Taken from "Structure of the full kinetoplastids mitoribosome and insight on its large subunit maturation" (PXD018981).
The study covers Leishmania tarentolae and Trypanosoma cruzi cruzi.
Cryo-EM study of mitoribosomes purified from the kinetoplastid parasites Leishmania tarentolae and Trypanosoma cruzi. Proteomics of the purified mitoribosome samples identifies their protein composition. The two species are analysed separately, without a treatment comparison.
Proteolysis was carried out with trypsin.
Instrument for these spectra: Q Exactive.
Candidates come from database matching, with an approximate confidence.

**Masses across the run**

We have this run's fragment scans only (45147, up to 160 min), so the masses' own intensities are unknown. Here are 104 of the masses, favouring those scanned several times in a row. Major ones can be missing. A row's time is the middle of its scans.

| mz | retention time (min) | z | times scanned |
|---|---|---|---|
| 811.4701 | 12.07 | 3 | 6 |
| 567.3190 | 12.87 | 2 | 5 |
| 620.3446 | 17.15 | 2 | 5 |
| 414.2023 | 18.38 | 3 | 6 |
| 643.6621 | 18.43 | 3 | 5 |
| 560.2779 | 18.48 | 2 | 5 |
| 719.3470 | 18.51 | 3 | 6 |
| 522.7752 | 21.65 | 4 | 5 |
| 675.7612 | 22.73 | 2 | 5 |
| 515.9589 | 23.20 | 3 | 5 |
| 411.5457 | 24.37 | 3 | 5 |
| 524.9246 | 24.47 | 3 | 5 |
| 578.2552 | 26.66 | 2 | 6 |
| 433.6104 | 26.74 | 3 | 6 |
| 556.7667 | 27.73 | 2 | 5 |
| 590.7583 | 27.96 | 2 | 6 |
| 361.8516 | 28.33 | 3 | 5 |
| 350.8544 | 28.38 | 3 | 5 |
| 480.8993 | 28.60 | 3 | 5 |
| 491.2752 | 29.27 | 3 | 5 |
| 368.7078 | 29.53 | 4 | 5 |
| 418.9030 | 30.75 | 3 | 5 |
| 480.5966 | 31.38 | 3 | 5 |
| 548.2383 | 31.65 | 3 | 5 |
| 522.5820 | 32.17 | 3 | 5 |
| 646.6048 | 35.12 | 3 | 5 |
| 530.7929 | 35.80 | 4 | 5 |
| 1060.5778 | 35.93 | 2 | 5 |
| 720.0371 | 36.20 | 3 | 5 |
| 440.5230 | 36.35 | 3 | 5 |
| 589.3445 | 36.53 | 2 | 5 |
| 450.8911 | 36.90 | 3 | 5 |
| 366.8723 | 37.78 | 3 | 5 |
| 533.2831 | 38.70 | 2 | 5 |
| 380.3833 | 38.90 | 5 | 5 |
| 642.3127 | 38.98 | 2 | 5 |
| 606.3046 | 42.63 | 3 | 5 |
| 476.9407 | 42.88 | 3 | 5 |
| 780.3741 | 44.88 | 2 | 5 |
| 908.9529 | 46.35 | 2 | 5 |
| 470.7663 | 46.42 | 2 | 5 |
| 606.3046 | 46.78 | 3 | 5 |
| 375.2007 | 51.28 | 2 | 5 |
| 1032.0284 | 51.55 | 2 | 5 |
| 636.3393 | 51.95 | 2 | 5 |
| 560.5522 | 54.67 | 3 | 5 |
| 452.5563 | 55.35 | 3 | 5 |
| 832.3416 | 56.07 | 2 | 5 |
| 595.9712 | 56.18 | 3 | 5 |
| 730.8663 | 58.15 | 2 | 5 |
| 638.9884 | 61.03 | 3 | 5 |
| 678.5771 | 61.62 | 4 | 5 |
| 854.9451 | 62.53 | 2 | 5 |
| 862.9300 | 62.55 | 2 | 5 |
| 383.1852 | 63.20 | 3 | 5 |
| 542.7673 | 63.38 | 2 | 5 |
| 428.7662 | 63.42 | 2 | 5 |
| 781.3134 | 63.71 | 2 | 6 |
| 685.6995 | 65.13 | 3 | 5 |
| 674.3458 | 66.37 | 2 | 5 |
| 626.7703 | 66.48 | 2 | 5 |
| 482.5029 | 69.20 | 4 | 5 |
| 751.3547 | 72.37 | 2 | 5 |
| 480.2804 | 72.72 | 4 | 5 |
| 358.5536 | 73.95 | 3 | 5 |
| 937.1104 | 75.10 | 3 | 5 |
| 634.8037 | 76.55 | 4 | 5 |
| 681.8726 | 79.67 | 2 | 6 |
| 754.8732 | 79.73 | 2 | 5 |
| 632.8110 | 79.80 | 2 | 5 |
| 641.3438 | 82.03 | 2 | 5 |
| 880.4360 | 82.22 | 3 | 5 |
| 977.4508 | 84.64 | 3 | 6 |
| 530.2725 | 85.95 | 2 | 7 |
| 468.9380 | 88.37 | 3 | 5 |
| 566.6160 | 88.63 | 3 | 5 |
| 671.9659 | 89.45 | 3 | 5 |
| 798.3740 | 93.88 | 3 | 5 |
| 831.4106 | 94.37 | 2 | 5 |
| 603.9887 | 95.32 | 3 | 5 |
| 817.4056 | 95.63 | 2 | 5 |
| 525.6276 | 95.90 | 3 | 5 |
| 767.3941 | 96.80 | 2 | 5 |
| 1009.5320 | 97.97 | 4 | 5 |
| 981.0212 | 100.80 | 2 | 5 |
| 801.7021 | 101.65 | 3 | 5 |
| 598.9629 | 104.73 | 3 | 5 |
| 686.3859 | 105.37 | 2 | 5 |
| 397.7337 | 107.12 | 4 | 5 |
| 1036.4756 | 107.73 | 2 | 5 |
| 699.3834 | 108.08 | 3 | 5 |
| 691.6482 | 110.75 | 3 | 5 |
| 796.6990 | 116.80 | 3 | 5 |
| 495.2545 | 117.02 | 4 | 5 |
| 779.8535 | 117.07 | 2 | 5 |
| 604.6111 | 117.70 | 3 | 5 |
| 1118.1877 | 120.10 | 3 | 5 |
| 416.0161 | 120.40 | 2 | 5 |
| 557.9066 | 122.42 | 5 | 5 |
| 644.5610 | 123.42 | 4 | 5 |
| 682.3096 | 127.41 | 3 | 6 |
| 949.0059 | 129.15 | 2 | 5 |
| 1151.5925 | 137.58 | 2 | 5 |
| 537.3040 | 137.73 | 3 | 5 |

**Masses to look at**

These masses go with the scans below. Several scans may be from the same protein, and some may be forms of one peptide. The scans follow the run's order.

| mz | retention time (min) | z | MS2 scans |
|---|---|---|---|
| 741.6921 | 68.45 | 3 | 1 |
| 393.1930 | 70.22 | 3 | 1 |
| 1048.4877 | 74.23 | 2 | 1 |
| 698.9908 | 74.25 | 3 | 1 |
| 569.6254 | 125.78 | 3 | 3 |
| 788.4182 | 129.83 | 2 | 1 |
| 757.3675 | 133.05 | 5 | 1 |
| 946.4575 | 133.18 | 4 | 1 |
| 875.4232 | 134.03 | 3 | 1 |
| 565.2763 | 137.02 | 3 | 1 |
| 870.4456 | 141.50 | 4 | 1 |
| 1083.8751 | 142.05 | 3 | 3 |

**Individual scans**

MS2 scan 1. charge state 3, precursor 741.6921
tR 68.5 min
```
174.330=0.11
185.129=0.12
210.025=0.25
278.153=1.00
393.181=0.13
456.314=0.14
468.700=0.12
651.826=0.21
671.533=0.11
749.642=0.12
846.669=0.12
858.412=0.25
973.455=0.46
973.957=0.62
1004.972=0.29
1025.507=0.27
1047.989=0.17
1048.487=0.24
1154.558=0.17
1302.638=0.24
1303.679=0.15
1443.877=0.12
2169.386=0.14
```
Possible peptides:
#1 KSYEFHEPLRTQNAEDMK, 90%
Fragment annotation:
* 278.153 = y2
* 393.181 = y3
* 651.826 = y11++
* 858.412 = y14++
* 973.455 = b16++
* 973.957 = b16++ iso1
* 1047.989 = y17++
* 1048.487 = y17++ iso1
* 1302.638 = y11

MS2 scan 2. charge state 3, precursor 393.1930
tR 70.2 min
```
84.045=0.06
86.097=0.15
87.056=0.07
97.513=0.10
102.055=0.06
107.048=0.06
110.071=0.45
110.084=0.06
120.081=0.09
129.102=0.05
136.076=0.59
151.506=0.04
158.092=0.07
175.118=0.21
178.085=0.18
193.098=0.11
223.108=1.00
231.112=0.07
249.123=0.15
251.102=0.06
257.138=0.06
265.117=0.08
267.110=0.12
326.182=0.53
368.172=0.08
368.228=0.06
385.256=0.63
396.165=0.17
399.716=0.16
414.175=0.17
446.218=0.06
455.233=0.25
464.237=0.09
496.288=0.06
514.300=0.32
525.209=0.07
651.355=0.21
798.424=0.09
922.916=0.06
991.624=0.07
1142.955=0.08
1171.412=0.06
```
Possible peptides:
#1 SYEFHEPLR, 99%
Fragment annotation:
* 84.045 = E-H2O immonium
* 86.097 = L/I immonium
* 102.055 = E immonium
* 110.071 = H immonium
* 120.081 = F immonium
* 136.076 = Y immonium
* 158.092 = y1-NH3
* 175.118 = y1
* 223.108 = a2
* 251.102 = b2
* 267.110 = int(HE)
* 326.182 = y5++
* 368.228 = y3-NH3
* 385.256 = y3
* 396.165 = int(EFH-H2O)
* 399.716 = y6++
* 414.175 = int(EFH)
* 455.233 = y7-H2O++
* 464.237 = y7++
* 496.288 = y4-H2O
* 514.300 = y4
* 651.355 = y5
* 798.424 = y6

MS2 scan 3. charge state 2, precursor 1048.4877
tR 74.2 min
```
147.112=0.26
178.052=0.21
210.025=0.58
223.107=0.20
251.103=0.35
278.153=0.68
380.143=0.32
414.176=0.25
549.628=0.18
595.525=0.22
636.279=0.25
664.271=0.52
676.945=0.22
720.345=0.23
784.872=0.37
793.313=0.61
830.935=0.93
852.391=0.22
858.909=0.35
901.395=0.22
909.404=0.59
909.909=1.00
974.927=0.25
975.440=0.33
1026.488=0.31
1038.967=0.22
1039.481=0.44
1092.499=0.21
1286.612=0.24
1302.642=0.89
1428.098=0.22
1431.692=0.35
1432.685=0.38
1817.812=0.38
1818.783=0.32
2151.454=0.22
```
Possible peptides:
#1 SYEFHEPLRTQNAEDMK selected as M+1, 99%
Fragment annotation:
* 147.112 = y1
* 223.107 = a2
* 251.103 = b2
* 278.153 = y2
* 380.143 = b3
* 414.176 = int(EFH)
* 636.279 = a5
* 664.271 = b5
* 784.872 = y13++
* 793.313 = b6
* 909.404 = b15++
* 909.909 = b15++ iso1
* 974.927 = b16++
* 1038.967 = prec-H2O++
* 1039.481 = prec-NH3++
* 1092.499 = y9
* 1302.642 = y11
* 1431.692 = y12
* 1432.685 = y12 iso1
* 1817.812 = b15

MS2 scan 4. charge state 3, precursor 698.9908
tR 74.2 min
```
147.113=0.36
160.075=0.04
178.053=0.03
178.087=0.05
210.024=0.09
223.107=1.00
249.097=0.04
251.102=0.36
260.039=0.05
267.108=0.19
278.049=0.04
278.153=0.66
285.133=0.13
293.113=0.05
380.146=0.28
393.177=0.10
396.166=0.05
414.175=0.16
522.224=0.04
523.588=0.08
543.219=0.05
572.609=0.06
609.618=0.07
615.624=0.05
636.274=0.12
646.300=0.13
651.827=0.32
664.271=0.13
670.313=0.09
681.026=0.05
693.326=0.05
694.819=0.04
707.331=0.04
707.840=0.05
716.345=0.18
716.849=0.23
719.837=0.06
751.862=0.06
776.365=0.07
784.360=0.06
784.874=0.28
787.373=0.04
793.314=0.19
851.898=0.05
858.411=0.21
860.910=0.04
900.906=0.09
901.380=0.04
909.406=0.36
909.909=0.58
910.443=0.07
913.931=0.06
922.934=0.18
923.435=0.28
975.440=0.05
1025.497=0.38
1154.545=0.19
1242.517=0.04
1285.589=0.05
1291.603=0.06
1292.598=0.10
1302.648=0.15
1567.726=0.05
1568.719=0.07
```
Relative to scan 1, this peptide measures about 128.10 Da lighter. The peaks in common include that scan's y2, y3, y11, y11++ and y14++. Shifted by that mass, divided by the ion's charge: scan 1's b16++ to 909.406 (b15++ here).
Possible peptides:
#1 SYEFHEPLRTQNAEDMK, 99%
Fragment annotation:
* 147.113 = y1
* 223.107 = a2
* 249.097 = int(HE-H2O)
* 251.102 = b2
* 267.108 = int(HE)
* 278.153 = y2
* 285.133 = int(FH)
* 293.113 = int(YE)
* 380.146 = b3
* 393.177 = y3
* 396.166 = int(EFH-H2O)
* 414.175 = int(EFH)
* 522.224 = y4
* 543.219 = int(EFHE)
* 572.609 = y14+++
* 615.624 = y15+++
* 636.274 = a5
* 651.827 = y11++
* 664.271 = b5
* 707.840 = y12-NH3++
* 716.345 = y12++
* 716.849 = y12++ iso1
* 751.862 = b12++
* 776.365 = y13-NH3++
* 784.874 = y13++
* 787.373 = b13++
* 793.314 = b6
* 851.898 = b14++
* 858.411 = y14++
* 900.906 = b15-NH3++
* 909.406 = b15++
* 909.909 = b15++ iso1
* 913.931 = y15-H2O++
* 922.934 = y15++
* 923.435 = y15++ iso1
* 1302.648 = y11

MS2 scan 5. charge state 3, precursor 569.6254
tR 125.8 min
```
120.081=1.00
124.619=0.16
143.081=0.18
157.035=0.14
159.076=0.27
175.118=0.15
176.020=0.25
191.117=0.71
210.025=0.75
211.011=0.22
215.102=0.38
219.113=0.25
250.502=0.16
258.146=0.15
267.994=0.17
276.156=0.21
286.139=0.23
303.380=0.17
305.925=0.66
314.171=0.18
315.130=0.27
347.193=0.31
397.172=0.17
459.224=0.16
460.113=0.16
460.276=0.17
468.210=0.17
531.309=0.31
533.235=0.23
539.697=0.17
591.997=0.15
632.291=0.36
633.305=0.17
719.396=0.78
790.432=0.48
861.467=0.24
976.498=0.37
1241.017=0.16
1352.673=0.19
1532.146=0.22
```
Possible peptides:
#1 AFQADVVDAASTALAEK, 99%
Fragment annotation:
* 120.081 = F immonium
* 143.081 = int(AA)
* 159.076 = int(AS)
* 191.117 = a2
* 215.102 = int(DV)
* 219.113 = b2
* 258.146 = y2-H2O
* 276.156 = y2
* 286.139 = int(ADV)
* 314.171 = int(DVV)
* 315.130 = int(QAD)
* 347.193 = y3
* 460.276 = y4
* 531.309 = y5
* 533.235 = b5
* 719.396 = y7
* 790.432 = y8
* 861.467 = y9
* 976.498 = y10

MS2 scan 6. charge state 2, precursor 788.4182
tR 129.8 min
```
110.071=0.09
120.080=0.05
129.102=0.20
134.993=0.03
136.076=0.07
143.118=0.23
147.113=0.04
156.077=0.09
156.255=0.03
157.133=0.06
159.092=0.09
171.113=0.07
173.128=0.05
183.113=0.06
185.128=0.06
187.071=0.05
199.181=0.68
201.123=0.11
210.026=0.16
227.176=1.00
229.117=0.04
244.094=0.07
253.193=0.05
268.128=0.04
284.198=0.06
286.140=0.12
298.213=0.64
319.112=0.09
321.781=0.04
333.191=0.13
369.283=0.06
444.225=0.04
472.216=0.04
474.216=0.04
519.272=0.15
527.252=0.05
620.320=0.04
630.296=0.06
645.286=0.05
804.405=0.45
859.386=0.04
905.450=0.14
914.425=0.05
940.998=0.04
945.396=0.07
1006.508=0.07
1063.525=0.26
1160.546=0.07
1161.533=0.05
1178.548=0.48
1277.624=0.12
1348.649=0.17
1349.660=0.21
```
Possible peptides:
#1 LLAVDGTTPSTWWK selected as M+1, 99%
Fragment annotation:
* 129.102 = y1-H2O
* 143.118 = int(AV-CO)
* 147.113 = y1
* 157.133 = int(LA-CO)
* 159.092 = W immonium
* 171.113 = int(AV)
* 185.128 = int(LA)
* 199.181 = a2
* 227.176 = b2
* 284.198 = int(LAV)
* 286.140 = int(AVD)
* 298.213 = b3
* 333.191 = y2
* 444.225 = y7-H2O++
* 472.216 = int(PSTW)
* 474.216 = int(TWW)
* 519.272 = y3
* 620.320 = y4
* 630.296 = y11-H2O++
* 804.405 = y6
* 905.450 = y7
* 1006.508 = y8
* 1063.525 = y9
* 1160.546 = y10-H2O
* 1161.533 = y10-NH3
* 1178.548 = y10
* 1277.624 = y11
* 1348.649 = y12
* 1349.660 = y12 iso1

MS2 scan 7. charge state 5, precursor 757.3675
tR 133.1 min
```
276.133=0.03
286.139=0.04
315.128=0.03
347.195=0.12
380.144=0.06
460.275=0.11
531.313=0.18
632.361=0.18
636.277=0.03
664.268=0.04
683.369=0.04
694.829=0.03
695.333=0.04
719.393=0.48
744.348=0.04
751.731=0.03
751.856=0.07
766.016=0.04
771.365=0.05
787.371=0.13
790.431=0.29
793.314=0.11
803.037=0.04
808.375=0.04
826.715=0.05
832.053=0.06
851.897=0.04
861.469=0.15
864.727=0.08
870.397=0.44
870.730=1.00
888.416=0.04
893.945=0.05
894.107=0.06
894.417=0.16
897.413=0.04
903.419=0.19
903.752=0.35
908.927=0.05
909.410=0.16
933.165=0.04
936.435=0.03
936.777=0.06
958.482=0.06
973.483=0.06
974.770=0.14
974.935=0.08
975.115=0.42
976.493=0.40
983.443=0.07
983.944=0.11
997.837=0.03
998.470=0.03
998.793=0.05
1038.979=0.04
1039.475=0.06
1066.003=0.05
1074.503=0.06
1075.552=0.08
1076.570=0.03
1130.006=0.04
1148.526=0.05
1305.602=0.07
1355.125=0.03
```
Against scan 4, this peptide measures about 1687.85 Da heavier. Shared peaks include scan 4's b3, b5, b6, b12++, b13++, b14++ and b15++.
Possible peptides:
#1 SYEFHEPLRTQNAEDMKAFQADVVDAASTALAEK, 99%
Fragment annotation:
* 276.133 = int(FQ)
* 286.139 = int(ADV)
* 315.128 = int(NAE)
* 347.195 = y3
* 380.144 = b3
* 460.275 = y4
* 531.313 = y5
* 632.361 = y6
* 636.277 = a5
* 664.268 = b5
* 694.829 = b11++
* 695.333 = b11++ iso1
* 719.393 = y7
* 751.856 = b12++
* 787.371 = b13++
* 790.431 = y8
* 793.314 = b6
* 808.375 = b20+++
* 832.053 = b21+++
* 851.897 = b14++
* 861.469 = y9
* 870.397 = b22+++
* 870.730 = b22+++ iso1
* 903.419 = b23+++
* 903.752 = b23+++ iso1
* 909.410 = b15++
* 936.435 = b24+++
* 936.777 = b24+++ iso1
* 958.482 = y10-H2O
* 974.770 = b25+++
* 974.935 = b16++
* 976.493 = y10
* 998.470 = b26+++
* 1038.979 = b17++
* 1039.475 = b17++ iso1
* 1074.503 = b18++
* 1075.552 = y11

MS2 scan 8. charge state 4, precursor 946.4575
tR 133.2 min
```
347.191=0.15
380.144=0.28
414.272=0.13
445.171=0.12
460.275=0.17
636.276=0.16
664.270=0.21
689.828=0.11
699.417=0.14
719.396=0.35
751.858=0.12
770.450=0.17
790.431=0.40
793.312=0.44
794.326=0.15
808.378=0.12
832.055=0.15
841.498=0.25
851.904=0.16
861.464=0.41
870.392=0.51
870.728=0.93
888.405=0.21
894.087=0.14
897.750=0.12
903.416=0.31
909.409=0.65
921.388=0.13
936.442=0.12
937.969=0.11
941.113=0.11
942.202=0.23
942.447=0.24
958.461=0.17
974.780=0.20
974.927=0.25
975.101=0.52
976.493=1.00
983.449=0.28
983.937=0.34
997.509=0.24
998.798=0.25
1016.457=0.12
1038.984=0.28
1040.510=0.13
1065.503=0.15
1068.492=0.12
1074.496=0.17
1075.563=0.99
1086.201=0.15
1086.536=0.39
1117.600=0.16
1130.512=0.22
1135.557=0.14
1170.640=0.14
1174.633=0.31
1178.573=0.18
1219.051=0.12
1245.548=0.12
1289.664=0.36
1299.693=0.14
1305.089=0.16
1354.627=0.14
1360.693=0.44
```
Same neutral mass as scan 7, at another charge and at about the same time. Shared peaks include that scan's b25+++, y3, y4, y7, y8, y9, y10 and y11.
Possible peptides:
#1 SYEFHEPLRTQNAEDMKAFQADVVDAASTALAEK, 99%
Fragment annotation:
* 347.191 = y3
* 380.144 = b3
* 460.275 = y4
* 636.276 = a5
* 664.270 = b5
* 719.396 = y7
* 751.858 = b12++
* 790.431 = y8
* 793.312 = b6
* 808.378 = b20+++
* 832.055 = b21+++
* 851.904 = b14++
* 861.464 = y9
* 870.392 = b22+++
* 870.728 = b22+++ iso1
* 903.416 = b23+++
* 909.409 = b15++
* 936.442 = b24+++
* 942.202 = prec-NH3++++
* 942.447 = prec-NH3++++ iso1
* 974.780 = b25+++
* 974.927 = b16++
* 976.493 = y10
* 997.509 = y28+++
* 1038.984 = b17++
* 1040.510 = y29+++
* 1065.503 = b18-H2O++
* 1074.496 = b18++
* 1075.563 = y11
* 1086.201 = y30+++
* 1086.536 = y30+++ iso1
* 1174.633 = y12
* 1289.664 = y13
* 1305.089 = b22++
* 1354.627 = b23++
* 1360.693 = y14

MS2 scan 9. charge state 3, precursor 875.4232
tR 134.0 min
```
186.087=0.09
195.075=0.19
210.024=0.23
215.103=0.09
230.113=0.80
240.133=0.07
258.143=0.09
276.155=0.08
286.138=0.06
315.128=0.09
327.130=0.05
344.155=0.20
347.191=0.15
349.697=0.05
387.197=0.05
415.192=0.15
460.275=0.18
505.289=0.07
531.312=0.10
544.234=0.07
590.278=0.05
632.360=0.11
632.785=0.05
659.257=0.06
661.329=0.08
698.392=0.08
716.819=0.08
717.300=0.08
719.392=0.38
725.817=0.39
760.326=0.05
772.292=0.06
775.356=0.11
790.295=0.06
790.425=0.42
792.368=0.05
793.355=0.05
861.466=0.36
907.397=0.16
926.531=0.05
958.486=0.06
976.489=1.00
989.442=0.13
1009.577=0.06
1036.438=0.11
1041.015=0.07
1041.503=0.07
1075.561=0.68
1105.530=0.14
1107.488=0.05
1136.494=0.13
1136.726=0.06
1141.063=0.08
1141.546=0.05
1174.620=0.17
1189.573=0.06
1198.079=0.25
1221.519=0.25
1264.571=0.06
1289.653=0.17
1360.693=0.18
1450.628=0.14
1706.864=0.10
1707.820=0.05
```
Compared with scan 5, this peptide measures about 917.39 Da heavier. The peaks in common include scan 5's y2, y3, y4, y5, y7, y8, y9 and y10. Shifted by that mass: that scan's b2 to 1136.494 (b10 here), b5 to 1450.628 (b13 here).
Possible peptides:
#1 TQNAEDMKAFQADVVDAASTALAEK, 99%
Fragment annotation:
* 186.087 = int(NA)
* 215.103 = int(DV)
* 230.113 = b2
* 258.143 = y2-H2O
* 276.155 = y2
* 286.138 = int(ADV)
* 315.128 = int(NAE)
* 327.130 = b3-NH3
* 344.155 = b3
* 347.191 = y3
* 387.197 = a4
* 415.192 = b4
* 460.275 = y4
* 531.312 = y5
* 544.234 = b5
* 632.360 = y6
* 632.785 = b11++
* 659.257 = b6
* 716.819 = b13-H2O++
* 717.300 = b13-NH3++
* 719.392 = y7
* 725.817 = b13++
* 772.292 = b7-H2O
* 775.356 = b14++
* 790.295 = b7
* 790.425 = y8
* 861.466 = y9
* 958.486 = y10-H2O
* 976.489 = y10
* 989.442 = b9
* 1041.015 = y20++
* 1075.561 = y11
* 1105.530 = y21++
* 1136.494 = b10
* 1141.063 = y22++
* 1174.620 = y12
* 1189.573 = y23-NH3++
* 1198.079 = y23++
* 1264.571 = b11
* 1289.653 = y13
* 1360.693 = y14
* 1450.628 = b13
* 1706.864 = y17

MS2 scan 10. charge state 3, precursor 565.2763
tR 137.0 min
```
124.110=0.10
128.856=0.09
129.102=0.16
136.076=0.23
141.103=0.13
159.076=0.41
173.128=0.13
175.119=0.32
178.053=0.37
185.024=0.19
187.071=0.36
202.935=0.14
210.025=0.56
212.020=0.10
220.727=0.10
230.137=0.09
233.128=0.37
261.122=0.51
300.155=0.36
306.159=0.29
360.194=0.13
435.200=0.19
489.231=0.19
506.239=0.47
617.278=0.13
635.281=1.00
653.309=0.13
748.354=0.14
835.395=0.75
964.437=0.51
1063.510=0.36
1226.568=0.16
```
Possible peptides:
#1 DALAPYVESIEAEMR, 99%
Fragment annotation:
* 136.076 = Y immonium
* 159.076 = a2
* 175.119 = y1
* 187.071 = b2
* 233.128 = int(PY-CO)
* 261.122 = int(PY)
* 300.155 = b3
* 306.159 = y2
* 360.194 = int(PYV)
* 435.200 = y3
* 489.231 = int(PYVE)
* 506.239 = y4
* 635.281 = y5
* 653.309 = y11-H2O++
* 835.395 = y7
* 964.437 = y8
* 1063.510 = y9
* 1226.568 = y10

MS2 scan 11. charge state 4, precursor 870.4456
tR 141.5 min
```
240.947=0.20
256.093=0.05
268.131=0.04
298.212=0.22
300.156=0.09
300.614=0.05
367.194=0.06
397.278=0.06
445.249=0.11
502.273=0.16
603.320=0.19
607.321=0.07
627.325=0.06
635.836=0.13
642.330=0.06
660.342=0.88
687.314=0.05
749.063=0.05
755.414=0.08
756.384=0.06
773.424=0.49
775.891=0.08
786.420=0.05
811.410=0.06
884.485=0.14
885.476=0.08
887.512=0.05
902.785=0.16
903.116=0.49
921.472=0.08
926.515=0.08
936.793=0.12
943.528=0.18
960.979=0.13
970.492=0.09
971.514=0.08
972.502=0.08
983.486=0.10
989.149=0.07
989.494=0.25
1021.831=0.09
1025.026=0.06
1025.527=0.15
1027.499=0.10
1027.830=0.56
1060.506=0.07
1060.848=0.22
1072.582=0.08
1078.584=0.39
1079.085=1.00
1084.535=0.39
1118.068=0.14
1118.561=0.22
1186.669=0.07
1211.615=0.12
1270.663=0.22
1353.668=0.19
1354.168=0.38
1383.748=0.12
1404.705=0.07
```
Possible peptides:
#1 LLAVDGTTPSTWWKDALAPYVESIEAEMRAR selected as M+2, 90%
Fragment annotation:
* 298.212 = b3
* 367.194 = y6++
* 397.278 = b4
* 775.891 = y13++
* 811.410 = y14++
* 902.785 = y23+++
* 903.116 = y23+++ iso1
* 960.979 = y17++
* 989.149 = y26+++
* 1025.026 = y18++
* 1025.527 = y18++ iso1
* 1027.499 = y27+++
* 1027.830 = y27+++ iso1
* 1060.506 = y28+++
* 1060.848 = y28+++ iso1
* 1118.068 = y19++
* 1118.561 = y19++ iso1
* 1353.668 = y23++
* 1354.168 = y23++ iso1

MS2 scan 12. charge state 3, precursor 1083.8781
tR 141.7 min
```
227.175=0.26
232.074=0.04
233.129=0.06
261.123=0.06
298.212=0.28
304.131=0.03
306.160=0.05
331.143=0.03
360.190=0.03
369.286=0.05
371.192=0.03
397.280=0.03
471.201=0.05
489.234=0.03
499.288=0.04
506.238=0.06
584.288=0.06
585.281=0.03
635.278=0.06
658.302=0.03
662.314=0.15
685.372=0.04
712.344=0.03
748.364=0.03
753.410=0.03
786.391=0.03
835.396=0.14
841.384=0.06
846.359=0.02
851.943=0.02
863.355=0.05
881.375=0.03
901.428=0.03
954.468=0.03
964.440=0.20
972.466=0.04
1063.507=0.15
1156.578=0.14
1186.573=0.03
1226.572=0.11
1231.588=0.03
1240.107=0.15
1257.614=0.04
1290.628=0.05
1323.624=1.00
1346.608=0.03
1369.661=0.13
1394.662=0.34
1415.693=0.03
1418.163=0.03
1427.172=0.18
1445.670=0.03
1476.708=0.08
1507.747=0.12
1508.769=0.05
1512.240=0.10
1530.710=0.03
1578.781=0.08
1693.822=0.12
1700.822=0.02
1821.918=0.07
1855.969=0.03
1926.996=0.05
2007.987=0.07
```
Relative to scan 10, this peptide measures about 1555.81 Da heavier. Shared peaks include that scan's y2, y4, y5, y7, y8, y9 and y10. Moved by the same mass: that scan's b3 to 1855.969 (b17 here).
Possible peptides:
#1 LLAVDGTTPSTWWKDALAPYVESIEAEMR, 99%
Fragment annotation:
* 227.175 = b2
* 233.129 = int(PY-CO)
* 261.123 = int(PY)
* 298.212 = b3
* 306.160 = y2
* 360.190 = int(PYV)
* 369.286 = a4
* 371.192 = int(DALA)
* 397.280 = b4
* 489.234 = int(PYVE)
* 506.238 = y4
* 635.278 = y5
* 658.302 = int(PSTWW)
* 662.314 = y11++
* 748.364 = y6
* 753.410 = b8-H2O
* 786.391 = int(PSTWWK)
* 835.396 = y7
* 964.440 = y8
* 1063.507 = y9
* 1226.572 = y10
* 1231.588 = y21-NH3++
* 1240.107 = y21++
* 1290.628 = y22++
* 1323.624 = y11
* 1369.661 = y24++
* 1394.662 = y12
* 1418.163 = y25-H2O++
* 1427.172 = y25++
* 1476.708 = y26++
* 1507.747 = y13
* 1512.240 = y27++
* 1578.781 = y14
* 1693.822 = y15
* 1821.918 = y16
* 1855.969 = b17
* 1926.996 = b18
* 2007.987 = y17

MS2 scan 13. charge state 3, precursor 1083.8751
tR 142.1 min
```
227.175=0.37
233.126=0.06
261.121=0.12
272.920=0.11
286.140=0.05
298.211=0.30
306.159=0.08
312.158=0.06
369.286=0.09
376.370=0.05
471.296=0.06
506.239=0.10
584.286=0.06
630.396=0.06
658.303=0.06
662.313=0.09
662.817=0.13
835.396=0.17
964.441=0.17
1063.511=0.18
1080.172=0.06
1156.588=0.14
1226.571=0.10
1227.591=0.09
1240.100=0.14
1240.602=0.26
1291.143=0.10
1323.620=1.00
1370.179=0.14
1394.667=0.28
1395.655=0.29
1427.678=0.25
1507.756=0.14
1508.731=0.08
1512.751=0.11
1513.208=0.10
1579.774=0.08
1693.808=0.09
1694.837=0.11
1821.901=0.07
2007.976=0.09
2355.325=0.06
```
The same precursor as scan 12 and at about the same time. The peaks in common include scan 12's y11, y11++, y12, y13, y15, y16, y17 and y21++.
Possible peptides:
#1 LLAVDGTTPSTWWKDALAPYVESIEAEMR, 99%
Fragment annotation:
* 227.175 = b2
* 233.126 = int(PY-CO)
* 261.121 = int(PY)
* 286.140 = int(AVD)
* 298.211 = b3
* 306.159 = y2
* 506.239 = y4
* 662.313 = y11++
* 662.817 = y11++ iso1
* 835.396 = y7
* 964.441 = y8
* 1063.511 = y9
* 1226.571 = y10
* 1240.100 = y21++
* 1240.602 = y21++ iso1
* 1323.620 = y11
* 1394.667 = y12
* 1507.756 = y13
* 1693.808 = y15
* 1821.901 = y16
* 2007.976 = y17

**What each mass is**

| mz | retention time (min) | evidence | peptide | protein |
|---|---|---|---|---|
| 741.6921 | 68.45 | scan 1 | KSYEFHEPLRTQNAEDMK | Uncharacterized protein (A0A7J6YD64) |
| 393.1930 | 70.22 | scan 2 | SYEFHEPLR | Uncharacterized protein (A0A7J6YD64) |
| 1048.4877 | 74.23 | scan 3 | SYEFHEPLRTQNAEDMK selected as M+1 | Uncharacterized protein (A0A7J6YD64) |
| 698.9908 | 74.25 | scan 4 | SYEFHEPLRTQNAEDMK | Uncharacterized protein (A0A7J6YD64) |
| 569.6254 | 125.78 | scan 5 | AFQADVVDAASTALAEK | Uncharacterized protein (A0A7J6YD64) |
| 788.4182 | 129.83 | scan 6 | LLAVDGTTPSTWWK selected as M+1 | Uncharacterized protein (A0A7J6YD64) |
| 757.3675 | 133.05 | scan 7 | SYEFHEPLRTQNAEDMKAFQADVVDAASTALAEK | Uncharacterized protein (A0A7J6YD64) |
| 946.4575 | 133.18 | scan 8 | SYEFHEPLRTQNAEDMKAFQADVVDAASTALAEK | Uncharacterized protein (A0A7J6YD64) |
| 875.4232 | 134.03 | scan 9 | TQNAEDMKAFQADVVDAASTALAEK | Uncharacterized protein (A0A7J6YD64) |
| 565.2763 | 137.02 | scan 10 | DALAPYVESIEAEMR | Uncharacterized protein (A0A7J6YD64) |
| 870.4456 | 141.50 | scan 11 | LLAVDGTTPSTWWKDALAPYVESIEAEMRAR selected as M+2 | Uncharacterized protein (A0A7J6YD64) |
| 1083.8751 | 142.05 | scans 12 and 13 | LLAVDGTTPSTWWKDALAPYVESIEAEMR | Uncharacterized protein (A0A7J6YD64) |

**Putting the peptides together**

- Scans 1, 2, 3, 4, 5, 6, 7, 8, 9, 10, 11, 12 and 13: 10 peptides of Uncharacterized protein (ECC02_002258, A0A7J6YD64, Trypanosoma cruzi). These scans cover residues 269-334 of its 377 residues.